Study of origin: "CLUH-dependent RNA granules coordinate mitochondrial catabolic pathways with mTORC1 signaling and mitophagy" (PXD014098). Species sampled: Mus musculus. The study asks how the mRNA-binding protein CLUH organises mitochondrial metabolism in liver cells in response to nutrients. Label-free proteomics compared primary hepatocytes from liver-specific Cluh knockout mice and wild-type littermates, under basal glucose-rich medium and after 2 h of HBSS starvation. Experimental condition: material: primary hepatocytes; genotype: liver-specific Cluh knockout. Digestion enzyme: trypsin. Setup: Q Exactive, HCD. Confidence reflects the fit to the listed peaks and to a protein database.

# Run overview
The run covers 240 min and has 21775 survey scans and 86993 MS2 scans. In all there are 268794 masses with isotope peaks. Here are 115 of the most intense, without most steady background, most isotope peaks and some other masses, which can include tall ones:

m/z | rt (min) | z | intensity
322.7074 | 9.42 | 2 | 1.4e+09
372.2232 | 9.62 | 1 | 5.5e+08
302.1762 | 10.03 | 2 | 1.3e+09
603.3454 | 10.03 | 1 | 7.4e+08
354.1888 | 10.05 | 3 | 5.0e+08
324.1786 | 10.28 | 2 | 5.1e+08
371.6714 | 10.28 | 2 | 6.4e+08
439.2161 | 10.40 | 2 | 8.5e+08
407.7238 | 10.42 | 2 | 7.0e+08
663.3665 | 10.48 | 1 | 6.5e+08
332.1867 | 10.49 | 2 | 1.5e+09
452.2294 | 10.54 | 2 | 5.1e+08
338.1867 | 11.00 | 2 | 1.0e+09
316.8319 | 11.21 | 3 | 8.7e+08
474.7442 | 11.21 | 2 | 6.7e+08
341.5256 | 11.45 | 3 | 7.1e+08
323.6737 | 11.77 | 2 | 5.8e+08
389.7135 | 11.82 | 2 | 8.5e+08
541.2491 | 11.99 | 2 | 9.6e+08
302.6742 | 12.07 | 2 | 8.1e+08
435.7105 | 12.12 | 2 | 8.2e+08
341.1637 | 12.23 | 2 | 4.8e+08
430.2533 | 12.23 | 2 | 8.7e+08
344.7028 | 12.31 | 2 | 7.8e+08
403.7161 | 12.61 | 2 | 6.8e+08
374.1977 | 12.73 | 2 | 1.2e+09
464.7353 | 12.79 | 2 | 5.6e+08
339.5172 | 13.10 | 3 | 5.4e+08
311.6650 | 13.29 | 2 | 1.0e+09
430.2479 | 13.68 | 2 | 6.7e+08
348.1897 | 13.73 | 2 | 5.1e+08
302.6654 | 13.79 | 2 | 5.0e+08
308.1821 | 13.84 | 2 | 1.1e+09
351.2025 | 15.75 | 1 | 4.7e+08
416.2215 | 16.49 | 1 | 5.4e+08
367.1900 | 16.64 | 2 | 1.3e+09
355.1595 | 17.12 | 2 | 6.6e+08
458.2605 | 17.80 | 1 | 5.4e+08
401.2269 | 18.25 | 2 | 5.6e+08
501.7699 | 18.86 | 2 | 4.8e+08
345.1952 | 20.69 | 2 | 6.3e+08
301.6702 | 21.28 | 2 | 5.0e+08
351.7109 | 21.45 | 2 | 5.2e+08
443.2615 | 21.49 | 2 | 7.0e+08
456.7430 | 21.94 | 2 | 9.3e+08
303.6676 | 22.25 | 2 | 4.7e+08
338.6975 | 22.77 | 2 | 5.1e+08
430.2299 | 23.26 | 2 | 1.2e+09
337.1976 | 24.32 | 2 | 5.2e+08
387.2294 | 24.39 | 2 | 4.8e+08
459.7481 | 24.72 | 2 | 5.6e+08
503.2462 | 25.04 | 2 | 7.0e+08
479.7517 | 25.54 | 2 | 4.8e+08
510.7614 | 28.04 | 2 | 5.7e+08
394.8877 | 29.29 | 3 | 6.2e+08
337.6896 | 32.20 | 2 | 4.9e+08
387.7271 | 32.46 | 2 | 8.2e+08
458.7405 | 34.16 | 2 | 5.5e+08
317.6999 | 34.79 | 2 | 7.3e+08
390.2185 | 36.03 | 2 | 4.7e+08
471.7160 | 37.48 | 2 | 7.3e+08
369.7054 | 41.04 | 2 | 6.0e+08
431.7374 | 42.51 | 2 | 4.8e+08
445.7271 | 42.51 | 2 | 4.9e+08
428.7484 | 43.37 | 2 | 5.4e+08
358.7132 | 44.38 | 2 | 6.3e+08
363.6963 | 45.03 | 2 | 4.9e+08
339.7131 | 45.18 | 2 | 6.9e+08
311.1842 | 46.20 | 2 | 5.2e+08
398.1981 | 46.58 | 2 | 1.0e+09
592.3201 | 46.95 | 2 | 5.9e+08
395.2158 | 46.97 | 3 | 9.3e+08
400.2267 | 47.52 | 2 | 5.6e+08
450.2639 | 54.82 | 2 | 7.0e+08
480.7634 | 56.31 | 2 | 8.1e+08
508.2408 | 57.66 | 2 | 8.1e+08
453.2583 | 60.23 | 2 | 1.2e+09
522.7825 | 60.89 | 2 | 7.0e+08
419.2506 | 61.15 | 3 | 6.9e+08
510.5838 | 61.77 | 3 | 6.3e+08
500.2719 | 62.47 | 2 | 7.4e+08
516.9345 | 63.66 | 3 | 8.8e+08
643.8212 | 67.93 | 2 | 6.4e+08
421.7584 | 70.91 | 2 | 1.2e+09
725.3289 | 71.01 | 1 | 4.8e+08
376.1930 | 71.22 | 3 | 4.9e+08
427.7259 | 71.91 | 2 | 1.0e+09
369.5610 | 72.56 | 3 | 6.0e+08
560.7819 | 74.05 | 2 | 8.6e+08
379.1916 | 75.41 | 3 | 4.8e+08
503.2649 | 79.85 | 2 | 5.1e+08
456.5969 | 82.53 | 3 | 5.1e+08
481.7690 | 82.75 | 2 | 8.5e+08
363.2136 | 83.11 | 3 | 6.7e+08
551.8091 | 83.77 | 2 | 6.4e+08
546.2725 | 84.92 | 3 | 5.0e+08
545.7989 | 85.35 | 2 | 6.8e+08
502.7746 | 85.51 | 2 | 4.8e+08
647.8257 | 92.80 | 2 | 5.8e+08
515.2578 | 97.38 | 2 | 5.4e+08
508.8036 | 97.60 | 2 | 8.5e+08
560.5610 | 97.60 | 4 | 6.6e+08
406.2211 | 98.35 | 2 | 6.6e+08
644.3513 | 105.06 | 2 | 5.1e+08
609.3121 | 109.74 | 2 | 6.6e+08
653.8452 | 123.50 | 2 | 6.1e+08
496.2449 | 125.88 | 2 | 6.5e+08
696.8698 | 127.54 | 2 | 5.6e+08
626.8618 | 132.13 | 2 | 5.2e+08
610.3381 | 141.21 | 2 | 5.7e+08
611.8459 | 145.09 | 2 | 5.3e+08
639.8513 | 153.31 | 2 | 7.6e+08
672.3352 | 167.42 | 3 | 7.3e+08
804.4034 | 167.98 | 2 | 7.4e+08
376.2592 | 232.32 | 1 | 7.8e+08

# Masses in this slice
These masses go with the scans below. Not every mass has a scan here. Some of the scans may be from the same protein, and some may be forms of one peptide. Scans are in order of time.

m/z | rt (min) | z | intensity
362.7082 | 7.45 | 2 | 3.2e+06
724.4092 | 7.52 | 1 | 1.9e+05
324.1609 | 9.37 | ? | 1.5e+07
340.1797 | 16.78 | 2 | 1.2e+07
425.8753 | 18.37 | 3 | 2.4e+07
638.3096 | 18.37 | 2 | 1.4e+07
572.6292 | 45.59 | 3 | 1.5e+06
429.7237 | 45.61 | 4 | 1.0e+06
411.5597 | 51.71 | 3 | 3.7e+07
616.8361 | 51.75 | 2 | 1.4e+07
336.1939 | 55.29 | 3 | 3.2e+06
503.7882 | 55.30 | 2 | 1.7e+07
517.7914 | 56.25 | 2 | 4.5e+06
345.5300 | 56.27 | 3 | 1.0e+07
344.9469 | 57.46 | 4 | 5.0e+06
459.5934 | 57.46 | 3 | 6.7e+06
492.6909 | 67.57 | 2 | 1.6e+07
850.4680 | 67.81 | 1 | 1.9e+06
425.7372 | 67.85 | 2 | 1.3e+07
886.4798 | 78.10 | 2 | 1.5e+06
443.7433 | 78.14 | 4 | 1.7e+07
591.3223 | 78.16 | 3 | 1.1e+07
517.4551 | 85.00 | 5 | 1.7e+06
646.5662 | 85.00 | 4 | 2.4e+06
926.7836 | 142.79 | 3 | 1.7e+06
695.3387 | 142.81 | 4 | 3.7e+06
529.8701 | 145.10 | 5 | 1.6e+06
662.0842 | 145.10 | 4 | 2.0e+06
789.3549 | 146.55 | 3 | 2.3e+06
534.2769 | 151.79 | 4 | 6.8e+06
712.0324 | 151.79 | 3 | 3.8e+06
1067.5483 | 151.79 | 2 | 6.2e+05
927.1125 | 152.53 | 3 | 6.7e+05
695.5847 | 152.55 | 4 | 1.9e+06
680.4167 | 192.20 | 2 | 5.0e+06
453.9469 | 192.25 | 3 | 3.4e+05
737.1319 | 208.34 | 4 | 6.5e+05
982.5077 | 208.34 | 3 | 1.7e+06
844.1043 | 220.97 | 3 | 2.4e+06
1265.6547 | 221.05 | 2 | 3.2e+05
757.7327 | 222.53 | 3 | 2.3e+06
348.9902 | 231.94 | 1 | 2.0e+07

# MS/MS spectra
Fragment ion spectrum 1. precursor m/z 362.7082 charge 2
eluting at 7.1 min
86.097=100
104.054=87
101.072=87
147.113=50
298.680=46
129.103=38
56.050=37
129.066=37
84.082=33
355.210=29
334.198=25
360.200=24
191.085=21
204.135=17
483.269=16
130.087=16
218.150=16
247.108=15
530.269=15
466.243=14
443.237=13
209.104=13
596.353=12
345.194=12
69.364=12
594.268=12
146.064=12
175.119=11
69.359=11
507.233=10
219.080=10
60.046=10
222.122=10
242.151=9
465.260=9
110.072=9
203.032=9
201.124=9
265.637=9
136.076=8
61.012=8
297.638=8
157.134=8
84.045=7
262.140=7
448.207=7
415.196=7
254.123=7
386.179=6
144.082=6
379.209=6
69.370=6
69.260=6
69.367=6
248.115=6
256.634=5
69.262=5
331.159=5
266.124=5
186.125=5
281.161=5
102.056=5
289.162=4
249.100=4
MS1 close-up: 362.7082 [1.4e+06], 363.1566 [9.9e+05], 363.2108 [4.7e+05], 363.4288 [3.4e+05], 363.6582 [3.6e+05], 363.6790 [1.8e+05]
Proposed sequence: GALQHAK
Confidence: strong, 95%
Identified fragments: 84.05 (immonium Q-17), 84.08 (immonium K-17), 86.10 (immonium L/I), 101.07 (a(2)), 110.07 (immonium H), 129.07 (b(2)), 129.10 (y(1)-18), 130.09 (y(1)-17), 147.11 (y(1)), 201.12 (y(2)-17), 209.10 (internal-HA), 218.15 (y(2)), 242.15 (b(3)), 266.12 (internal-QH), 298.68 (y(5)^2), 334.20 (y(6)^2), 355.21 (y(3)), 379.21 (internal-LQH), 465.26 (y(4)-18), 466.24 (y(4)-17), 483.27 (y(4)), 596.35 (y(5))

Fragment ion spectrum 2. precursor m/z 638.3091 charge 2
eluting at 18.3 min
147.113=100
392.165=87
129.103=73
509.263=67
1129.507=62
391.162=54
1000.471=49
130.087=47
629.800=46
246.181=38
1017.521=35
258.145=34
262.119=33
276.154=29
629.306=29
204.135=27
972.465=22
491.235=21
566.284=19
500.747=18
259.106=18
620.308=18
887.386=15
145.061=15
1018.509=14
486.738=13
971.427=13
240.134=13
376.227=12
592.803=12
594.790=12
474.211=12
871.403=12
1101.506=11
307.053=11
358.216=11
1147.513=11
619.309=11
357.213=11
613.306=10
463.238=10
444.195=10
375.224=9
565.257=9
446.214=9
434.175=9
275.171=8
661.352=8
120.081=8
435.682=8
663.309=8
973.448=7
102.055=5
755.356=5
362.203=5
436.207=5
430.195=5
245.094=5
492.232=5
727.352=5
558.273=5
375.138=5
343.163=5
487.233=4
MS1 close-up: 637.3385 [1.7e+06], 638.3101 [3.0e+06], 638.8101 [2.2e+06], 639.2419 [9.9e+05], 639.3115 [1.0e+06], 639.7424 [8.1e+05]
Proposed sequence: SGNPTRNC(cam)LEK
Confidence: very strong, 99%
Identified fragments: 102.06 (immonium E), 129.10 (y(1)-18), 130.09 (y(1)-17), 145.06 (b(2)), 147.11 (y(1)), 258.15 (y(2)-18), 259.11 (b(3)), 276.15 (y(2)), 435.68 (b(8)-17^2), 444.20 (b(8)^2), 500.75 (y(8)-17^2), 509.26 (y(8)^2), 565.26 (b(10)^2), 566.28 (y(9)^2), 594.79 (y(10)^2), 613.31 (b(6)), 629.31 (prec-18^2), 629.80 (prec-17^2), 663.31 (y(5)), 727.35 (b(7)), 887.39 (b(8)), 972.47 (a(9)), 1000.47 (b(9)), 1017.52 (y(8)), 1129.51 (b(10))

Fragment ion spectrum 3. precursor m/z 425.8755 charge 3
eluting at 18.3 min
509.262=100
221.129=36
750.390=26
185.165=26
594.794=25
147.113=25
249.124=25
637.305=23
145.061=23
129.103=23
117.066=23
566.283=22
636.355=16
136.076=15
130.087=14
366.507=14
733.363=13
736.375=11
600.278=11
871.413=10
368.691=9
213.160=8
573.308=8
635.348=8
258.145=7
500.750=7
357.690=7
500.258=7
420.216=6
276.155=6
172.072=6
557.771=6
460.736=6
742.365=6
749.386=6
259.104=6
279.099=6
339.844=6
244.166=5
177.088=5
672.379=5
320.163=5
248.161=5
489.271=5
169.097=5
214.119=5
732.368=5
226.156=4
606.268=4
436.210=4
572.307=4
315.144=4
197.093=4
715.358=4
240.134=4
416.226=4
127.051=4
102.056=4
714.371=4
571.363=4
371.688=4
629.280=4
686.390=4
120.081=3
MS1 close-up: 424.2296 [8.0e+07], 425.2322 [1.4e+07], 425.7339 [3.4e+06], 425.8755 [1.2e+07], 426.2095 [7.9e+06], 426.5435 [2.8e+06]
The same neutral mass as scan 2, in a different charge state and at about the same time. Recurring here: scan 2's b(2), b(3), y(1), y(2), y(8)^2, y(9)^2 and y(10)^2.
Proposed sequence: SGNPTRNC(cam)LEK
Confidence: very strong, 99%
Identified fragments: 102.06 (immonium E), 117.07 (a(2)), 127.05 (b(2)-18), 129.10 (y(1)-18), 130.09 (y(1)-17), 145.06 (b(2)), 147.11 (y(1)), 258.15 (y(2)-18), 259.10 (b(3)), 276.16 (y(2)), 339.84 (y(8)^3), 460.74 (y(7)^2), 500.26 (y(8)-18^2), 500.75 (y(8)-17^2), 509.26 (y(8)^2), 557.77 (y(9)-17^2), 566.28 (y(9)^2), 594.79 (y(10)^2), 629.28 (internal-PTRNC(cam)), 742.37 (internal-PTRNC(cam)L)

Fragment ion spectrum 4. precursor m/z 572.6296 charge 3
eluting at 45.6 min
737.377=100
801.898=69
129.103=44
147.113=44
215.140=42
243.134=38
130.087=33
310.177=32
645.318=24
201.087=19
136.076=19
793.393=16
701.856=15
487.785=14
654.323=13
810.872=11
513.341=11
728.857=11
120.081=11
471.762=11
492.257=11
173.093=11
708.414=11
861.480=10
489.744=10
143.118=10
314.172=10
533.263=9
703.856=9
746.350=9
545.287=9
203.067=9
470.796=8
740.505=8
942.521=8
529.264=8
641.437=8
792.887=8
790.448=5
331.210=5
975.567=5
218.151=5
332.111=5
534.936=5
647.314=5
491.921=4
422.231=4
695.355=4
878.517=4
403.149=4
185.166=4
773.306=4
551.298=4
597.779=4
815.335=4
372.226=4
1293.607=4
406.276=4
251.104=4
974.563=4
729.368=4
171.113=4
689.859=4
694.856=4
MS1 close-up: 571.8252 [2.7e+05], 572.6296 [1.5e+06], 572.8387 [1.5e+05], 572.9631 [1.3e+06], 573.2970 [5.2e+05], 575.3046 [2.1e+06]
Proposed sequence: IEALQRHENESVYK
Confidence: very strong, 99%
Identified fragments: 129.10 (y(1)-18), 130.09 (y(1)-17), 136.08 (immonium Y), 147.11 (y(1)), 173.09 (internal-EA-28), 201.09 (internal-EA), 215.14 (a(2)), 243.13 (b(2)), 310.18 (y(2)), 314.17 (b(3)), 491.92 (y(12)^3), 534.94 (y(13)^3), 645.32 (y(10)^2), 654.32 (b(11)^2), 694.86 (b(12)-18^2), 695.36 (b(12)-18^2 M+1), 701.86 (y(11)^2), 703.86 (b(12)^2), 728.86 (y(12)-17^2), 737.38 (y(12)^2), 792.89 (y(13)-18^2), 793.39 (y(13)-17^2), 801.90 (y(13)^2)

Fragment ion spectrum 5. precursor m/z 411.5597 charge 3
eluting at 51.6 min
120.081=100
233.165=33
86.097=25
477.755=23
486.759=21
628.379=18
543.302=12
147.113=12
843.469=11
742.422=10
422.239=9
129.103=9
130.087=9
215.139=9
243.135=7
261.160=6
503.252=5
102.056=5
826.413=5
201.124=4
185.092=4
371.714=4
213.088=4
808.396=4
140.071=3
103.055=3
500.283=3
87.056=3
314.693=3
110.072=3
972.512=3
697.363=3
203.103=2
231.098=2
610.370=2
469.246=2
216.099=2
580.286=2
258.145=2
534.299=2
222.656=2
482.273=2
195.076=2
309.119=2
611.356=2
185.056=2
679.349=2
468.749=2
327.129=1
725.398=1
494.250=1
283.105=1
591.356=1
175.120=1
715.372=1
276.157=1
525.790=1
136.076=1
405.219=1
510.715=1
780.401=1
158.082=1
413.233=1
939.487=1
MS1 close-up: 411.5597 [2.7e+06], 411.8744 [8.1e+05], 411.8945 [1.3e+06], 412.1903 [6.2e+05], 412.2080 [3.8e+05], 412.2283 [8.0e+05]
Proposed sequence: FLETNPRVEK
Confidence: very strong, 99%
Identified fragments: 86.10 (immonium L/I), 87.06 (immonium N), 102.06 (immonium E), 120.08 (immonium F), 129.10 (y(1)-18), 130.09 (y(1)-17), 147.11 (y(1)), 203.10 (internal-ET-28), 213.09 (internal-ET-18), 215.14 (internal-LE-28), 216.10 (internal-TN), 231.10 (internal-ET), 233.17 (a(2)), 243.14 (internal-LE), 258.15 (y(2)-18), 261.16 (b(2)), 276.16 (y(2)), 314.69 (y(5)^2), 371.71 (y(6)^2), 413.23 (y(7)-18^2), 422.24 (y(7)^2), 477.76 (y(8)-18^2), 482.27 (internal-PRVE), 486.76 (y(8)^2), 534.30 (y(9)-18^2), 543.30 (y(9)^2), 610.37 (y(5)-18), 611.36 (y(5)-17), 628.38 (y(5)), 725.40 (y(6)-17), 742.42 (y(6)), 843.47 (y(7)), 972.51 (y(8))

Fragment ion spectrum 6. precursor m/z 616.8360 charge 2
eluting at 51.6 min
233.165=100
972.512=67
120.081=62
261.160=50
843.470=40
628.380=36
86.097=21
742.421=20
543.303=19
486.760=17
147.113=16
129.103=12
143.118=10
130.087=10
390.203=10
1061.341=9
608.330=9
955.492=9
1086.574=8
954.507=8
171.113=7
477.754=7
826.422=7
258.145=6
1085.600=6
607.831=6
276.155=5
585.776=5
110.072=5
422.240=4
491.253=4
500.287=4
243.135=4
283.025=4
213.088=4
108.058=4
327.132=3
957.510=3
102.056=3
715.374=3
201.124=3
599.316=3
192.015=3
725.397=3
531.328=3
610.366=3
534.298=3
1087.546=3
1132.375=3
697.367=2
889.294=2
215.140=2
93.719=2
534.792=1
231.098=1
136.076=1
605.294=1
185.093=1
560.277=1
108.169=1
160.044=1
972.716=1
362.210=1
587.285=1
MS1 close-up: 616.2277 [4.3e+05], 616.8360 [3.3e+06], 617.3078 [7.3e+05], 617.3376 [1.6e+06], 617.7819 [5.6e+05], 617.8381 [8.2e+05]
The same neutral mass as scan 5, at another charge and at about the same time. Shared peaks include that scan's y(2), y(5), y(6), y(7), y(7)^2, y(8), y(8)^2 and y(9)^2.
Proposed sequence: FLETNPRVEK
Confidence: very strong, 99%
Identified fragments: 86.10 (immonium L/I), 102.06 (immonium E), 120.08 (immonium F), 129.10 (y(1)-18), 130.09 (y(1)-17), 147.11 (y(1)), 213.09 (internal-ET-18), 215.14 (internal-LE-28), 231.10 (internal-ET), 233.17 (a(2)), 243.14 (internal-LE), 258.15 (y(2)-18), 261.16 (b(2)), 276.16 (y(2)), 362.21 (a(3)), 390.20 (b(3)), 422.24 (y(7)^2), 477.75 (y(8)-18^2), 486.76 (y(8)^2), 491.25 (b(4)), 531.33 (y(4)), 534.30 (y(9)-18^2), 534.79 (y(9)-17^2), 543.30 (y(9)^2), 587.29 (b(5)-18), 605.29 (b(5)), 607.83 (prec-18^2), 608.33 (prec-17^2), 610.37 (y(5)-18), 628.38 (y(5)), 725.40 (y(6)-17), 742.42 (y(6)), 843.47 (y(7)), 954.51 (y(8)-18), 955.49 (y(8)-17), 957.51 (b(8)), 972.51 (y(8)), 1085.60 (y(9))

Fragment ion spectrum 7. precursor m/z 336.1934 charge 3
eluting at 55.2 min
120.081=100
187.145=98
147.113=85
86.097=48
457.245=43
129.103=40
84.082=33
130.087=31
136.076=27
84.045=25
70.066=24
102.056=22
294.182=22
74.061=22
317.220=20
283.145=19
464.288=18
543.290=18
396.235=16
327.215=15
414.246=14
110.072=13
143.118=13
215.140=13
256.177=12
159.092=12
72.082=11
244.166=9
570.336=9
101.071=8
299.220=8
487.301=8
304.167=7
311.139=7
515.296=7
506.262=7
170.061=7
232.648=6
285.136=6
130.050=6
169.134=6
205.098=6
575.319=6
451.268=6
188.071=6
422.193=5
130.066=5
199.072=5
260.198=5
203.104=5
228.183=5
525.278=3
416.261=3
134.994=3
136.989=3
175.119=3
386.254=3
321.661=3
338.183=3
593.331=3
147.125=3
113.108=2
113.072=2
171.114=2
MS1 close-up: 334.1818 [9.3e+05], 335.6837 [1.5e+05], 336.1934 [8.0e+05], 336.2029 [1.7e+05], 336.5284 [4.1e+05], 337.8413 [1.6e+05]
Proposed sequence: RVASEFGLK
Confidence: very strong, 99%
Identified fragments: 72.08 (immonium V), 74.06 (y(1)^2), 84.05 (immonium E-18), 84.08 (immonium K-17), 86.10 (immonium L/I), 102.06 (immonium E), 120.08 (immonium F), 129.10 (y(1)-18), 130.09 (y(1)-17), 143.12 (internal-VA-28), 147.11 (y(1)), 171.11 (internal-VA), 205.10 (internal-FG), 228.18 (a(2)), 232.65 (y(4)^2), 256.18 (b(2)), 260.20 (y(2)), 299.22 (a(3)), 317.22 (y(3)), 327.22 (b(3)), 386.25 (a(4)), 396.24 (b(4)-18), 414.25 (b(4)), 464.29 (y(4)), 515.30 (a(5)), 525.28 (b(5)-18), 543.29 (b(5)), 575.32 (y(5)-18), 593.33 (y(5))

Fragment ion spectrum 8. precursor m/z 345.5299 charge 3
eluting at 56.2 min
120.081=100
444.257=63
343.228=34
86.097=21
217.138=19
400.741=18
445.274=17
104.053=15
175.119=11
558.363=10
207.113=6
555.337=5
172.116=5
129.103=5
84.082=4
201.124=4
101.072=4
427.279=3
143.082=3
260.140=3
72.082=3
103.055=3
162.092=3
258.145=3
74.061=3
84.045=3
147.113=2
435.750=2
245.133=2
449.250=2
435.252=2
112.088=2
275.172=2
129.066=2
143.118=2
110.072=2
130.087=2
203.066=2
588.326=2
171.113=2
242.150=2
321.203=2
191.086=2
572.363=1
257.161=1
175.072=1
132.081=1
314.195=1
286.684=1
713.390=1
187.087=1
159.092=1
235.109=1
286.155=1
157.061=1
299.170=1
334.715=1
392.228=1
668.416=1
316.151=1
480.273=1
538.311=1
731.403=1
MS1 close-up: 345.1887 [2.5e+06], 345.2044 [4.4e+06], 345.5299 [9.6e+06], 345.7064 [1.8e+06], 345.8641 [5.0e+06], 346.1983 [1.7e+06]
Proposed sequence: FSDIQIRR
Confidence: very strong, 99%
Identified fragments: 84.05 (immonium Q-17), 86.10 (immonium L/I), 101.07 (immonium Q), 112.09 (immonium R-17), 120.08 (immonium F), 175.07 (internal-SD-28), 175.12 (y(1)), 203.07 (internal-SD), 207.11 (a(2)), 235.11 (b(2)), 242.15 (internal-IQ), 286.68 (y(4)^2), 314.20 (y(2)-17), 316.15 (internal-SDI), 334.72 (y(5)-17^2), 343.23 (y(5)^2), 392.23 (y(6)-17^2), 400.74 (y(6)^2), 427.28 (y(3)-17), 435.25 (y(7)-18^2), 435.75 (y(7)-18^2 M+1), 444.26 (y(7)^2), 555.34 (y(4)-17), 572.36 (y(4)), 668.42 (y(5)-17)

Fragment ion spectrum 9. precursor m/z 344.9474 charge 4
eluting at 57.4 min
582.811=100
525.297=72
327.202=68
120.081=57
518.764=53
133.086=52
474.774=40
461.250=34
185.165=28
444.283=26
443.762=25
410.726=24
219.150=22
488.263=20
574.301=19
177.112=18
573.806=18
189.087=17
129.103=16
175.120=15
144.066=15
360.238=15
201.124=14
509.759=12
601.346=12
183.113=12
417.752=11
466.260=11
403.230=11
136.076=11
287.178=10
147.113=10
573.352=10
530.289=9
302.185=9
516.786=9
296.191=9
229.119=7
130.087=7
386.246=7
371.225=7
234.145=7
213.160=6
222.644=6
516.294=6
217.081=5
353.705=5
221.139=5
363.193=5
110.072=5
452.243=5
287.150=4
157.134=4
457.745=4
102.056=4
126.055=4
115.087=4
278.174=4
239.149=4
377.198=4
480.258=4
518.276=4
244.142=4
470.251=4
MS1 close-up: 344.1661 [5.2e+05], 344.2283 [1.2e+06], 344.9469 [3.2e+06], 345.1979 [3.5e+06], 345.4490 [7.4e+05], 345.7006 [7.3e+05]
Proposed sequence: VLDTNDRFLRK
Confidence: very strong, 99%
Identified fragments: 120.08 (immonium F), 129.10 (y(1)-18), 130.09 (y(1)-17), 147.11 (y(1)), 185.17 (a(2)), 213.16 (b(2)), 360.24 (y(5)^2), 417.75 (y(6)^2), 466.26 (y(7)-17^2), 474.77 (y(7)^2), 516.29 (y(8)-18^2), 516.79 (y(8)-17^2), 525.30 (y(8)^2), 573.81 (y(9)-18^2), 574.30 (y(9)-17^2), 582.81 (y(9)^2)

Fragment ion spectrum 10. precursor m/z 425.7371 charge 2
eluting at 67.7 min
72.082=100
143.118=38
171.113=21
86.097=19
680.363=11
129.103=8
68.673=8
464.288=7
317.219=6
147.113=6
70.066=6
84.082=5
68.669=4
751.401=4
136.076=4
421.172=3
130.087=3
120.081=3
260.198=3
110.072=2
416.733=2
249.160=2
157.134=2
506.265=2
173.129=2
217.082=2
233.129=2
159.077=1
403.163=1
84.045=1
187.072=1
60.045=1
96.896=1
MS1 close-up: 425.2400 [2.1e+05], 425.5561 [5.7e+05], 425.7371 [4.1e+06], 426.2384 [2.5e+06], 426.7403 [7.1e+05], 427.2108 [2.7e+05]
Against scan 7, this peptide measures about 156.10 Da lighter. Recurring here: scan 7's y(1), y(2), y(3) and y(4). Shifted by that mass: scan 7's b(3) to 171.11 (b(2) here).
Proposed sequence: VASEFGLK
Confidence: very strong, 99%
Identified fragments: 60.05 (immonium S), 72.08 (immonium V), 84.05 (immonium E-18), 84.08 (immonium K-17), 86.10 (immonium L/I), 120.08 (immonium F), 129.10 (y(1)-18), 130.09 (y(1)-17), 143.12 (a(2)), 147.11 (y(1)), 159.08 (internal-AS), 171.11 (b(2)), 217.08 (internal-SE), 260.20 (y(2)), 317.22 (y(3)), 416.73 (prec-18^2), 421.17 (internal-SEFG), 464.29 (y(4)), 680.36 (y(6)), 751.40 (y(7))

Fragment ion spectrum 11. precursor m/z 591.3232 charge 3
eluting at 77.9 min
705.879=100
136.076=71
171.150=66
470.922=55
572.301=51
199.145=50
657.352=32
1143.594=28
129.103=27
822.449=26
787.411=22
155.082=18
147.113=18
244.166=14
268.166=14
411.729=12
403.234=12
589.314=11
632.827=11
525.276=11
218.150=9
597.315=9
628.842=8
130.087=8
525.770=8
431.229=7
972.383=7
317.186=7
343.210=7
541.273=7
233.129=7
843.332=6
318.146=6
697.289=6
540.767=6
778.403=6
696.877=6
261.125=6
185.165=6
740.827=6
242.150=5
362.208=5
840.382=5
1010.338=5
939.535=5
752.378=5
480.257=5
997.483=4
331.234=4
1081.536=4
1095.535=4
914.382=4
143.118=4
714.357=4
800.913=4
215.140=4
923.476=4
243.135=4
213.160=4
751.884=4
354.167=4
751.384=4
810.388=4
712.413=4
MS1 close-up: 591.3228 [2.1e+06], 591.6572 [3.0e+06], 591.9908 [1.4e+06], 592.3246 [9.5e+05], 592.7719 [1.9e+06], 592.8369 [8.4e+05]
Proposed sequence: VVYPGLPSHPQHELAK
Confidence: very strong, 99%
Identified fragments: 129.10 (y(1)-18), 130.09 (y(1)-17), 136.08 (immonium Y), 147.11 (y(1)), 155.08 (internal-PG), 171.15 (a(2)), 199.15 (b(2)), 215.14 (internal-EL-28), 218.15 (y(2)), 233.13 (internal-YP-28), 243.14 (internal-EL), 261.13 (internal-YP), 268.17 (internal-PGL), 318.15 (internal-YPG), 331.23 (y(3)), 362.21 (b(3)), 411.73 (y(7)^2), 431.23 (internal-YPGL), 470.92 (y(13)^3), 480.26 (y(8)^2), 525.28 (y(14)^3), 572.30 (y(10)^2), 589.31 (internal-PGLPSH), 628.84 (y(11)^2), 657.35 (y(12)^2), 696.88 (y(13)-18^2), 705.88 (y(13)^2), 778.40 (y(14)-18^2), 787.41 (y(14)^2), 822.45 (y(7)), 1143.59 (y(10))

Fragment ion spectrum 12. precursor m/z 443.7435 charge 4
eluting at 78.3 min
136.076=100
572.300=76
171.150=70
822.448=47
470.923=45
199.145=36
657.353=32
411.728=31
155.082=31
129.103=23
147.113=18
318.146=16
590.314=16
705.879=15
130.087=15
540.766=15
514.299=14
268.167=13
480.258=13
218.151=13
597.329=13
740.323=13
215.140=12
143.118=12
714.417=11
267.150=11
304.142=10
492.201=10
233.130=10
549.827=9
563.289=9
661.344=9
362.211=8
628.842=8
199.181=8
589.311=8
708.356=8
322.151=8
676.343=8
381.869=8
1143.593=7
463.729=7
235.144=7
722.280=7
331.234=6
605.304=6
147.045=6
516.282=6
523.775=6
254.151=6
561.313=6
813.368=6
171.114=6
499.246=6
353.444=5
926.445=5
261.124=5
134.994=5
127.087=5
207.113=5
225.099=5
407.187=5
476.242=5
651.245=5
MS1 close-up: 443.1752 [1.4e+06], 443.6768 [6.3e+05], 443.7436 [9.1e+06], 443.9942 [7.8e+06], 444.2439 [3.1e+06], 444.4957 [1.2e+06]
Same neutral mass as scan 11, in a different charge state and at about the same time. Recurring here: that scan's y(7)^2, y(8)^2, y(10), y(10)^2, y(11)^2, y(12)^2, y(13)^2 and y(13)^3.
Proposed sequence: VVYPGLPSHPQHELAK
Confidence: very strong, 99%
Identified fragments: 127.09 (internal-PG-28), 129.10 (y(1)-18), 130.09 (y(1)-17), 136.08 (immonium Y), 143.12 (internal-GL-28), 147.11 (y(1)), 155.08 (internal-PG), 171.11 (internal-GL), 171.15 (a(2)), 199.15 (b(2)), 218.15 (y(2)), 225.10 (internal-SH), 233.13 (internal-YP-28), 261.12 (internal-YP), 268.17 (internal-PGL), 304.14 (internal-PSH-18), 318.15 (internal-YPG), 322.15 (internal-PSH), 331.23 (y(3)), 353.44 (y(13)^4), 362.21 (b(3)), 381.87 (y(10)^3), 411.73 (y(7)^2), 470.92 (y(13)^3), 480.26 (y(8)^2), 516.28 (b(5)), 523.78 (y(9)^2), 572.30 (y(10)^2), 589.31 (internal-PGLPSH), 605.30 (internal-PQHEL), 628.84 (y(11)^2), 657.35 (y(12)^2), 676.34 (internal-PQHELA), 705.88 (y(13)^2), 822.45 (y(7)), 1143.59 (y(10))

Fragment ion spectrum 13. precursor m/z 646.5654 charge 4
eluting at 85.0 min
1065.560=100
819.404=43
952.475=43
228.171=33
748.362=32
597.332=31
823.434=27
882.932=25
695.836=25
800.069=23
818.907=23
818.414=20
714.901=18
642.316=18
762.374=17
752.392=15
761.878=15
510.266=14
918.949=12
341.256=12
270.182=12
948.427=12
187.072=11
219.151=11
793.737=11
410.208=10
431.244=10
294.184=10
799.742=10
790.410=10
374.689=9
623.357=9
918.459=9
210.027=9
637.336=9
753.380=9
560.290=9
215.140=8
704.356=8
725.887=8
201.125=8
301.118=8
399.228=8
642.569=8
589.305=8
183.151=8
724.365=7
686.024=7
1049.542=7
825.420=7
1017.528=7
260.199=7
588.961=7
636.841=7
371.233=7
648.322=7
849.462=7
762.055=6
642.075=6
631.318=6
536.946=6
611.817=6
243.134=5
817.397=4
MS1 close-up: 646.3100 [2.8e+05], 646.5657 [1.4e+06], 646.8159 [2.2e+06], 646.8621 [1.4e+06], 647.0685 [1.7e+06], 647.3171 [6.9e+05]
Proposed sequence: GENLDHLRNKTEDLEATSEHFK
Confidence: very strong, 99%
Identified fragments: 187.07 (b(2)), 294.18 (y(2)), 301.12 (b(3)), 374.69 (y(6)^2), 410.21 (y(7)^2), 431.24 (y(3)), 560.29 (y(4)), 588.96 (b(15)^3), 589.31 (b(10)^2), 631.32 (b(11)-17^2), 642.08 (prec-18^4), 642.32 (prec-17^4), 642.57 (prec-17^4 M+1), 695.84 (b(12)-17^2), 704.36 (b(12)^2), 748.36 (y(6)), 761.88 (b(13)^2), 762.37 (b(13)^2 M+1), 799.74 (y(20)^3), 818.41 (b(14)^2), 819.40 (y(7)), 882.93 (b(15)^2), 918.46 (b(16)^2)
Looks chimeric with: VKLEAEIATYR (2+, m/z 646.86): 228.17 (b(2)), 341.26 (b(3)), 623.36 (y(5)), 823.43 (y(7)), 952.48 (y(8)), 1065.56 (y(9))

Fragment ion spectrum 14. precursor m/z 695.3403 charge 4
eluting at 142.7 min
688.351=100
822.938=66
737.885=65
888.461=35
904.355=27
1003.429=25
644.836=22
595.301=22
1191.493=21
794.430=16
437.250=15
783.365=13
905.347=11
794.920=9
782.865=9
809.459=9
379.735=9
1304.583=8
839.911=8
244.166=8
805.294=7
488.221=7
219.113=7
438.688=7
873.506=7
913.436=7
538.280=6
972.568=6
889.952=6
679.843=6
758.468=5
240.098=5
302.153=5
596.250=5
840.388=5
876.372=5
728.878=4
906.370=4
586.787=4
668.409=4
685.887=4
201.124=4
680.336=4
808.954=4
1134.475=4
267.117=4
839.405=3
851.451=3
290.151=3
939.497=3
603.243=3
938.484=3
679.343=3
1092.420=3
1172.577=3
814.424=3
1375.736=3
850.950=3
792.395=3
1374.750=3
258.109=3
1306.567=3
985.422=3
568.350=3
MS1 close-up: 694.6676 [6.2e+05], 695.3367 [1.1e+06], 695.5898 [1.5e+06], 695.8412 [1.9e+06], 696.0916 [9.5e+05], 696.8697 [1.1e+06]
Proposed sequence: YMNGHSDVVMGLVSVNSDDLNSRLR
Confidence: very strong, 99%
Identified fragments: 267.12 (a(2)), 302.15 (internal-MGL), 379.74 (y(6)^2), 437.25 (y(7)^2), 538.28 (y(9)^2), 586.79 (y(10)-17^2), 595.30 (y(10)^2), 596.25 (b(11)^2), 603.24 (b(5)), 644.84 (y(11)^2), 679.34 (y(12)-18^2), 679.84 (y(12)-17^2), 688.35 (y(12)^2), 728.88 (y(13)-18^2), 737.89 (y(13)^2), 758.47 (y(6)), 794.43 (y(14)^2), 805.29 (b(7)), 814.42 (y(15)-17^2), 822.94 (y(15)^2), 876.37 (a(8)), 888.46 (y(16)^2), 904.36 (b(8)), 985.42 (b(9)-18), 1003.43 (b(9)), 1134.48 (b(10)), 1172.58 (y(10)-17), 1191.49 (b(11)), 1304.58 (b(12))

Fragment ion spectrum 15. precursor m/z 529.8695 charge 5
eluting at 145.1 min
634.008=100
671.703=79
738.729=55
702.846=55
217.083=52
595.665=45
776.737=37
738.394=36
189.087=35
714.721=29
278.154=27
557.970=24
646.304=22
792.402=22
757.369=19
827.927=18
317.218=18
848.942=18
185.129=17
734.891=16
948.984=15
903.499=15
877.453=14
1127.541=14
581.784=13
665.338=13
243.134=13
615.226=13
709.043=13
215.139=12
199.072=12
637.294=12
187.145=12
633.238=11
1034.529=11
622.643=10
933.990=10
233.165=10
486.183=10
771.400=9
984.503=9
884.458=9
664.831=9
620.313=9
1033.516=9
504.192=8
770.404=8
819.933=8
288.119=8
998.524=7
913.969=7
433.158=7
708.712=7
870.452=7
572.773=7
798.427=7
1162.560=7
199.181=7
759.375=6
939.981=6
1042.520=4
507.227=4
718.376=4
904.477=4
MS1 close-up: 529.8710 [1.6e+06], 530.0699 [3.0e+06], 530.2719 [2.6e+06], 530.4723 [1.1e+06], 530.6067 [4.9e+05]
Proposed sequence: TDTDAELDLVSRLSREHGAFDAVK
Confidence: strong, 90%
Identified fragments: 189.09 (a(2)), 199.07 (b(2)-18), 215.14 (internal-EL-28), 217.08 (b(2)), 243.13 (internal-EL), 288.12 (internal-TDA), 317.22 (y(3)), 433.16 (b(4)), 486.18 (b(5)-18), 504.19 (b(5)), 557.97 (y(15)^3), 595.67 (y(16)^3), 615.23 (b(6)-18), 633.24 (b(6)), 634.01 (y(17)^3), 671.70 (y(18)^3), 714.72 (y(19)^3), 734.89 (y(13)-17^2), 738.39 (y(20)^3), 738.73 (y(20)^3 M+1), 776.74 (y(21)^3), 827.93 (b(15)-18^2)
Looks chimeric with: AIIEEYLHLNDMK (3+, m/z 530.27): 185.13 (b(2)), 278.15 (y(2)), 507.23 (y(4)), 620.31 (y(5)), 757.37 (y(6)), 870.45 (y(7)), 1033.52 (y(8)), 1162.56 (y(9))

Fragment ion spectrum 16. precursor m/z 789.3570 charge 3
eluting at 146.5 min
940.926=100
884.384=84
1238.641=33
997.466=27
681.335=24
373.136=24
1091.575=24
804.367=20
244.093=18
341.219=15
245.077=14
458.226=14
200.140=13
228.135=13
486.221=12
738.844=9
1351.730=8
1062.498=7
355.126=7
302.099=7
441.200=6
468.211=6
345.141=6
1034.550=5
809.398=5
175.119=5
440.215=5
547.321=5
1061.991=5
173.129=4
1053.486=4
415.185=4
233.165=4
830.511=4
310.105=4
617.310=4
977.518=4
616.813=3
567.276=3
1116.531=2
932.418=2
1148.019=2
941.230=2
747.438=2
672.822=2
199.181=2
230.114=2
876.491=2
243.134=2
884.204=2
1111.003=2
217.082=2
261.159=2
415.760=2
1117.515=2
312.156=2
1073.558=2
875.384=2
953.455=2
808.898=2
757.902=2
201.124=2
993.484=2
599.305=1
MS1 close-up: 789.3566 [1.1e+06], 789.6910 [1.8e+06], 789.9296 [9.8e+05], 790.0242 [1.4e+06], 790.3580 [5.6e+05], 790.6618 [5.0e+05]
Proposed sequence: AGDEIIC(cam)MDEVYGGTNRYFR
Confidence: very strong, 99%
Identified fragments: 175.12 (y(1)), 217.08 (internal-DE-28), 243.13 (internal-EI), 244.09 (b(3)), 245.08 (internal-DE), 302.10 (internal-GDE), 345.14 (a(4)), 355.13 (b(4)-18), 373.14 (b(4)), 415.19 (internal-GDEI), 458.23 (a(5)), 468.21 (b(5)-18), 486.22 (b(5)), 567.28 (y(9)^2), 599.31 (b(6)), 616.81 (y(10)^2), 617.31 (y(10)^2 M+1), 672.82 (y(11)-17^2), 681.34 (y(11)^2), 738.84 (y(12)^2), 804.37 (y(13)^2), 875.38 (y(14)-18^2), 884.38 (y(14)^2), 940.93 (y(15)^2), 953.46 (y(8)-17), 997.47 (y(16)^2), 1053.49 (y(17)-17^2), 1061.99 (y(17)^2), 1062.50 (y(17)^2 M+1), 1116.53 (y(9)-17), 1148.02 (y(19)^2)

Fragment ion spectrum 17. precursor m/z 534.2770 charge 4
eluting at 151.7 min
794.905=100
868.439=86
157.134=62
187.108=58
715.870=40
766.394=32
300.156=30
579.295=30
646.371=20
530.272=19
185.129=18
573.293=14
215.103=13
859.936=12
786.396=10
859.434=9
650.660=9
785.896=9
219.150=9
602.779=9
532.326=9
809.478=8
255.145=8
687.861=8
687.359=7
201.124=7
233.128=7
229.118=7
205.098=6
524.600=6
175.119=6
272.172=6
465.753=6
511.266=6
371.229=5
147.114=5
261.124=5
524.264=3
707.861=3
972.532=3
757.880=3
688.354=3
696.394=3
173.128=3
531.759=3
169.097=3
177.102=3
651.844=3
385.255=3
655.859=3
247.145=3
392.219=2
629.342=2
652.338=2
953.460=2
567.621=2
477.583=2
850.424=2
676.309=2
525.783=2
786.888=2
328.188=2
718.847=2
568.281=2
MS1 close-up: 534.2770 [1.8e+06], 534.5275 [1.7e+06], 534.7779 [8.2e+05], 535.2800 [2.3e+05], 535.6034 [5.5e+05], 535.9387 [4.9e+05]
Proposed sequence: ALDVFGTGASREFHNFIPR
Confidence: very strong, 99%
Identified fragments: 157.13 (a(2)), 175.12 (y(1)), 177.10 (internal-FG-28), 185.13 (b(2)), 187.11 (internal-DV-28), 201.12 (internal-LD-28), 205.10 (internal-FG), 215.10 (internal-DV), 219.15 (internal-VF-28), 229.12 (internal-LD), 247.15 (internal-VF), 255.15 (y(2)-17), 272.17 (y(2)), 300.16 (b(3)), 328.19 (internal-LDV), 385.26 (y(3)), 392.22 (y(6)^2), 465.75 (y(7)^2), 477.58 (y(12)^3), 511.27 (y(13)^3), 530.27 (y(8)^2), 532.33 (y(4)), 579.30 (y(15)^3), 629.34 (y(5)-17), 646.37 (y(5)), 650.66 (y(17)^3), 651.84 (y(10)^2), 687.36 (y(11)^2), 687.86 (y(11)^2 M+1), 688.35 (y(18)^3), 715.87 (y(12)^2), 757.88 (y(13)-17^2), 766.39 (y(13)^2), 785.90 (y(14)-18^2), 786.40 (y(14)-17^2), 794.91 (y(14)^2), 859.43 (y(15)-18^2), 859.94 (y(15)-18^2 M+1), 868.44 (y(15)^2)

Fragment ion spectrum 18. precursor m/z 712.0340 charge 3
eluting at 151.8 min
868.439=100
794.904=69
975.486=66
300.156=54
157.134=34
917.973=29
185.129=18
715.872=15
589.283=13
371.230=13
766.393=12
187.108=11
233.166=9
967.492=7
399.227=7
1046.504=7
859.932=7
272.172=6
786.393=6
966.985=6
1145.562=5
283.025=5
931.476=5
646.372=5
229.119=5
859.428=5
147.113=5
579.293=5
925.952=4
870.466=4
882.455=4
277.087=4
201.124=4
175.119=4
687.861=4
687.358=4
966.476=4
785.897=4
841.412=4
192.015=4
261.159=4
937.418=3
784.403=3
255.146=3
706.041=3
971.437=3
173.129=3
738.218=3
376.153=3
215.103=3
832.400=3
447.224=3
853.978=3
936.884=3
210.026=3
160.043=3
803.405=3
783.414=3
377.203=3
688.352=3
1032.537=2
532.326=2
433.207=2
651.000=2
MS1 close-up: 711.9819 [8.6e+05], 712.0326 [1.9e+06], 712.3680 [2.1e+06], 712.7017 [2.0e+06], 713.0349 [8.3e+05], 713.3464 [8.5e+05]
Same neutral mass as scan 17, at another charge and at about the same time. The peaks in common include scan 17's y(4), y(5), y(11)^2, y(12)^2, y(13)^2, y(14)^2, y(15)^2 and y(18)^3.
Proposed sequence: ALDVFGTGASREFHNFIPR
Confidence: very strong, 99%
Identified fragments: 157.13 (a(2)), 175.12 (y(1)), 185.13 (b(2)), 187.11 (internal-DV-28), 201.12 (internal-LD-28), 215.10 (internal-DV), 229.12 (internal-LD), 233.17 (internal-FI-28), 255.15 (y(2)-17), 261.16 (internal-FI), 272.17 (y(2)), 300.16 (b(3)), 371.23 (a(4)), 399.23 (b(4)), 532.33 (y(4)), 646.37 (y(5)), 687.36 (y(11)^2), 687.86 (y(11)^2 M+1), 688.35 (y(18)^3), 715.87 (y(12)^2), 766.39 (y(13)^2), 785.90 (y(14)-18^2), 786.39 (y(14)-17^2), 794.90 (y(14)^2), 859.43 (y(15)-18^2), 859.93 (y(15)-17^2), 868.44 (y(15)^2), 917.97 (y(16)^2), 966.48 (y(17)-18^2), 966.99 (y(17)-18^2 M+1), 967.49 (y(17)-18^2 M+2), 975.49 (y(17)^2)

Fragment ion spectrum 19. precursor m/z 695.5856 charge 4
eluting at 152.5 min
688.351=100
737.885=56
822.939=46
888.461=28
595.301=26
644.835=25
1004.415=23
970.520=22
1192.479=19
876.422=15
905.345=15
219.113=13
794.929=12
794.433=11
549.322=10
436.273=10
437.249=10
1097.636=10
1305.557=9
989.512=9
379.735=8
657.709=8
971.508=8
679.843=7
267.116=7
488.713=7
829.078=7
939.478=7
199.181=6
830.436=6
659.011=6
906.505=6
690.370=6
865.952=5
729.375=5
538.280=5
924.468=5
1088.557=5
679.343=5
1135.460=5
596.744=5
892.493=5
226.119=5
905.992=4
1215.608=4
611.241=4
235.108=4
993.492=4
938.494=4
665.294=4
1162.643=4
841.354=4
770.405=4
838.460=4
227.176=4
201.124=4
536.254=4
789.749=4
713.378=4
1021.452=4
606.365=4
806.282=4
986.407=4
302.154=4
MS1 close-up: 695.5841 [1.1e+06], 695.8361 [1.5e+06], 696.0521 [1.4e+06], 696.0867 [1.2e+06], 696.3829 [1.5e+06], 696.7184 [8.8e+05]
Against scan 14, this peptide measures about 0.98 Da heavier. Recurring here: scan 14's y(9)^2, y(10)^2, y(11)^2, y(12)^2, y(13)^2, y(14)^2, y(15)^2 and y(16)^2. Moved by the same mass: that scan's b(7) to 806.28, b(8) to 905.35, b(9) to 1004.42, b(10) to 1135.46, b(11) to 1192.48.
Proposed sequence: YMN(deam)GHSDVVMGLVSVNSDDLNSRLR
Confidence: strong, 90%
Identified fragments: 267.12 (a(2)), 302.15 (internal-MGL), 379.74 (y(6)^2), 437.25 (y(7)^2), 538.28 (y(9)^2), 595.30 (y(10)^2), 596.74 (b(11)^2), 644.84 (y(11)^2), 679.34 (y(12)-18^2), 679.84 (y(12)-17^2), 688.35 (y(12)^2), 729.38 (y(13)-17^2), 737.89 (y(13)^2), 794.43 (y(14)^2), 794.93 (y(14)^2 M+1), 806.28 (b(7)), 822.94 (y(15)^2), 829.08 (y(23)^3), 888.46 (y(16)^2), 905.35 (b(8)), 986.41 (b(9)-18), 1004.42 (b(9)), 1088.56 (y(20)^2), 1135.46 (b(10)), 1192.48 (b(11)), 1305.56 (b(12))

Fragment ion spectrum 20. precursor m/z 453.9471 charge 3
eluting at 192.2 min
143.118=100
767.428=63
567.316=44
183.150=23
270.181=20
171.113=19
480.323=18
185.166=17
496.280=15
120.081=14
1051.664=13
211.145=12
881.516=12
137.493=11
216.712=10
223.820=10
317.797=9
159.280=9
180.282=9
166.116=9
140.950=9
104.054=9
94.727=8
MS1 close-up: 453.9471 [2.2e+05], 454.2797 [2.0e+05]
Proposed sequence: AVVLPISLATTFK
Confidence: very strong, 99%
Identified fragments: 120.08 (immonium F), 143.12 (a(2)), 171.11 (b(2)), 183.15 (internal-LP-28), 211.15 (internal-LP), 270.18 (b(3)), 480.32 (b(5)), 496.28 (y(4)), 567.32 (y(5)), 767.43 (y(7))

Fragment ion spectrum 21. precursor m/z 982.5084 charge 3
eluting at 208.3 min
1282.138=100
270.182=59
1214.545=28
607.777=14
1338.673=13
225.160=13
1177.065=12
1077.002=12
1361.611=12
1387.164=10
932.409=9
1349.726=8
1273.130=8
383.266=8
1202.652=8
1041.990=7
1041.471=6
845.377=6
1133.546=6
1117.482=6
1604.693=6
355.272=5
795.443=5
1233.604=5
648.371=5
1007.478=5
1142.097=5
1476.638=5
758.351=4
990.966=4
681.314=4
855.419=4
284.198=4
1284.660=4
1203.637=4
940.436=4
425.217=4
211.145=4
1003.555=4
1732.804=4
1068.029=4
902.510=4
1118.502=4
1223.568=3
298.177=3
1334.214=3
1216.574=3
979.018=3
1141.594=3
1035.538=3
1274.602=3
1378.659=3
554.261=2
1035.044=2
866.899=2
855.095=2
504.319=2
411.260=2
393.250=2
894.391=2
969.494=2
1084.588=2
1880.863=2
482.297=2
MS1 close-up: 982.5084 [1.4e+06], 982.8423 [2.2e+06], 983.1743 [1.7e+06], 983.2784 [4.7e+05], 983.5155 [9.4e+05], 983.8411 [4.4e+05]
Proposed sequence: AVVLPISLATTFKQDFPGQSSGFEYSR
Confidence: very strong, 99%
Identified fragments: 211.15 (internal-LP), 270.18 (b(3)), 298.18 (internal-PIS), 355.27 (a(4)), 383.27 (b(4)), 411.26 (internal-LPIS), 425.22 (y(3)), 482.30 (internal-PISLA), 554.26 (y(4)), 607.78 (y(11)^2), 681.31 (y(12)^2), 758.35 (y(6)), 845.38 (y(7)), 866.90 (y(15)^2), 932.41 (y(8)), 940.44 (y(16)^2), 990.97 (y(17)^2), 1041.47 (y(18)^2), 1077.00 (y(19)^2), 1117.48 (y(10)), 1133.55 (y(20)^2), 1177.07 (y(21)^2), 1214.55 (y(11)), 1233.60 (y(22)^2), 1273.13 (y(23)-18^2), 1282.14 (y(23)^2), 1338.67 (y(24)^2), 1361.61 (y(12)), 1476.64 (y(13)), 1604.69 (y(14)), 1732.80 (y(15))

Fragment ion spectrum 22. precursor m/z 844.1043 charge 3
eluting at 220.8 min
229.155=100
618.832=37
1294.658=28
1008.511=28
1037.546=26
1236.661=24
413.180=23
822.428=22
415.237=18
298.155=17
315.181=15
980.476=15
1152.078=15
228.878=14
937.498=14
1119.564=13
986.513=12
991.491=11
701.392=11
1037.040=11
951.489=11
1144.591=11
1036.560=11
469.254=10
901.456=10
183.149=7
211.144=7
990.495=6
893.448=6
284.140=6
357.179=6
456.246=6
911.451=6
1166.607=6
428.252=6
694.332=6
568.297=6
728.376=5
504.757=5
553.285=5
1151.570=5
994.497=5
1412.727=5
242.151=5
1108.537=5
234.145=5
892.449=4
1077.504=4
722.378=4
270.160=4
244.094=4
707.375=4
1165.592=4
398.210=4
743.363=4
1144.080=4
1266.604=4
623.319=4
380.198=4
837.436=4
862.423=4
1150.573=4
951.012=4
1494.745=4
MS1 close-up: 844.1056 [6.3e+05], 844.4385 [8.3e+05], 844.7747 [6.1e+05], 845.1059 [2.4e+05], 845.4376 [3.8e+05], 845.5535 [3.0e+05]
Proposed sequence: WKPWEPLVEEPPANQWKWPI
Confidence: very strong, 99%
Identified fragments: 211.14 (y(2)-18), 229.16 (y(2)), 284.14 (internal-PW), 298.16 (b(2)-17), 315.18 (b(2)), 380.20 (internal-PPAN), 415.24 (y(3)), 469.25 (b(7)^2), 568.30 (internal-PLVEE), 618.83 (y(10)^2), 623.32 (internal-PWEPL), 694.33 (internal-PPANQW), 837.44 (b(14)^2), 892.45 (b(15)-18^2), 901.46 (b(15)^2), 937.50 (b(7)), 994.50 (b(16)^2), 1036.56 (b(8)), 1151.57 (b(18)^2), 1165.59 (b(9)), 1236.66 (y(10)), 1294.66 (b(10)), 1494.75 (y(12))

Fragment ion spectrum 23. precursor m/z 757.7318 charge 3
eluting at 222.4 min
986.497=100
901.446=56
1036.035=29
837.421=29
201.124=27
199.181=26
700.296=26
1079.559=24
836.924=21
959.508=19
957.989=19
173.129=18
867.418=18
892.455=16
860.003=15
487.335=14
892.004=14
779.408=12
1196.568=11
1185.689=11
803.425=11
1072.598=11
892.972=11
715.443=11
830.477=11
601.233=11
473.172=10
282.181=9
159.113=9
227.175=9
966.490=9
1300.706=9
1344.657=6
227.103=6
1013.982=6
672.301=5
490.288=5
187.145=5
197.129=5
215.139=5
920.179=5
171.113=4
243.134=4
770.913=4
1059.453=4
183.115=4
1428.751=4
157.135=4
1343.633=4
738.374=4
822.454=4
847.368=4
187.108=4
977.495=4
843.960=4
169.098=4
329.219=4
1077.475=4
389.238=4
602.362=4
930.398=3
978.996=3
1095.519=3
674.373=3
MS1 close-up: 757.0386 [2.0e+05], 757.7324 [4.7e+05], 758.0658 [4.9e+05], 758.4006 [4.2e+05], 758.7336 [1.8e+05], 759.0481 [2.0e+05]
Proposed sequence: LSVGLEDEQDLLEDLDRALK
Confidence: very strong, 99%
Identified fragments: 159.11 (internal-SV-28), 169.10 (internal-SV-18), 171.11 (internal-GL), 173.13 (a(2)), 183.12 (b(2)-18), 187.11 (internal-SV), 199.18 (internal-LL-28), 201.12 (b(2)), 215.14 (internal-LE-28), 227.18 (internal-LL), 243.13 (internal-LE), 282.18 (b(3)-18), 487.34 (y(4)), 602.36 (y(5)), 715.44 (y(6)), 779.41 (y(13)^2), 830.48 (y(7)), 836.92 (y(14)^2), 837.42 (y(14)^2 M+1), 901.45 (y(15)^2), 957.99 (y(16)^2), 959.51 (y(8)), 977.50 (y(17)-18^2), 986.50 (y(17)^2), 1036.04 (y(18)^2), 1072.60 (y(9)), 1079.56 (y(19)^2), 1185.69 (y(10)), 1300.71 (y(11)), 1428.75 (y(12))

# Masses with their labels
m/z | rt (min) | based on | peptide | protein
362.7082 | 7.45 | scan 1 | GALQHAK | Cth
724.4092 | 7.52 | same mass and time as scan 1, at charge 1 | GALQHAK | Cth
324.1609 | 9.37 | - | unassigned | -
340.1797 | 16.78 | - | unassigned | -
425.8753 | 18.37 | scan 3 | SGNPTRNC(cam)LEK | Cth
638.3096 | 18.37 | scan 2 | SGNPTRNC(cam)LEK | Cth
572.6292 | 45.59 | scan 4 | IEALQRHENESVYK | Kpna2
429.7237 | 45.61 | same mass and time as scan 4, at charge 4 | IEALQRHENESVYK | Kpna2
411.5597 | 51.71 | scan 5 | FLETNPRVEK | Cth
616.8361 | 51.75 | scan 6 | FLETNPRVEK | Cth
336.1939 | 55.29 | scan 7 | RVASEFGLK | Cth
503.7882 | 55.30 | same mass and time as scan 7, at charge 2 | RVASEFGLK | Cth
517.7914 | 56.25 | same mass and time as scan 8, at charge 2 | FSDIQIRR | Mthfd1
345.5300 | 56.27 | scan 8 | FSDIQIRR | Mthfd1
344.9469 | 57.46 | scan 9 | VLDTNDRFLRK | Mthfd1 (or a close relative)
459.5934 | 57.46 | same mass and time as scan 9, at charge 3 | VLDTNDRFLRK | Mthfd1 (or a close relative)
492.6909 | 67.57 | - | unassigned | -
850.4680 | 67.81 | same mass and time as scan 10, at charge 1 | VASEFGLK | Cth
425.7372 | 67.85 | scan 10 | VASEFGLK | Cth
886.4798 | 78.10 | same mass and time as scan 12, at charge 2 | VVYPGLPSHPQHELAK | Cth
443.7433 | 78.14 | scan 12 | VVYPGLPSHPQHELAK | Cth
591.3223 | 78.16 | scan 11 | VVYPGLPSHPQHELAK | Cth
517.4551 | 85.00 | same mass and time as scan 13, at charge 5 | GENLDHLRNKTEDLEATSEHFK | Vamp8
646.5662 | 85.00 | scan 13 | GENLDHLRNKTEDLEATSEHFK | Vamp8
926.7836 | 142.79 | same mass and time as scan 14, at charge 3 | YMNGHSDVVMGLVSVNSDDLNSRLR | Cth
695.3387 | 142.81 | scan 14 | YMNGHSDVVMGLVSVNSDDLNSRLR | Cth
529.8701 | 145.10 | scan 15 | TDTDAELDLVSRLSREHGAFDAVK | Mthfd1
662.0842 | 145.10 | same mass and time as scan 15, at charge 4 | TDTDAELDLVSRLSREHGAFDAVK | Mthfd1
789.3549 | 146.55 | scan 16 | AGDEIIC(cam)MDEVYGGTNRYFR | Cth
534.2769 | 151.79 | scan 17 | ALDVFGTGASREFHNFIPR | Tmem135
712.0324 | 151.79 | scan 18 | ALDVFGTGASREFHNFIPR | Tmem135
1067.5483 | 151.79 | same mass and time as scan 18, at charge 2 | ALDVFGTGASREFHNFIPR | Tmem135
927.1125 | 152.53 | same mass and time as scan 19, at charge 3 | YMN(deam)GHSDVVMGLVSVNSDDLNSRLR | Cth
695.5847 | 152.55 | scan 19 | YMN(deam)GHSDVVMGLVSVNSDDLNSRLR | Cth
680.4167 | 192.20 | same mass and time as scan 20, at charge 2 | AVVLPISLATTFK | Cth
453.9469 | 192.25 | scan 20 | AVVLPISLATTFK | Cth
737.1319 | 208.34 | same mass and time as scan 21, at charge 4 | AVVLPISLATTFKQDFPGQSSGFEYSR | Cth
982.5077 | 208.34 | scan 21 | AVVLPISLATTFKQDFPGQSSGFEYSR | Cth
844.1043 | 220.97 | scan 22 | WKPWEPLVEEPPANQWKWPI | Ndufa5
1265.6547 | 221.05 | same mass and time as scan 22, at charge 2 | WKPWEPLVEEPPANQWKWPI | Ndufa5
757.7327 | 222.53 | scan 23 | LSVGLEDEQDLLEDLDRALK | Cth
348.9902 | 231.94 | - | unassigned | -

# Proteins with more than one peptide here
- Scans 1, 2, 3, 5, 6, 7, 10, 11, 12, 14, 16, 19, 20, 21 and 23: 11 peptides of Cystathionine gamma-lyase (Cth, Q8VCN5). These scans cover residues 35-72, 102-130, 212-236, 278-303, 319-325 and 375-394 of its 398 residues.
- Scans 8, 9 and 15: 3 peptides of C-1-tetrahydrofolate synthase, cytoplasmic (Mthfd1, Q922D8). These scans cover residues 489-496, 533-543 and 761-784 of its 935 residues. 1 of the peptides could also come from a close relative.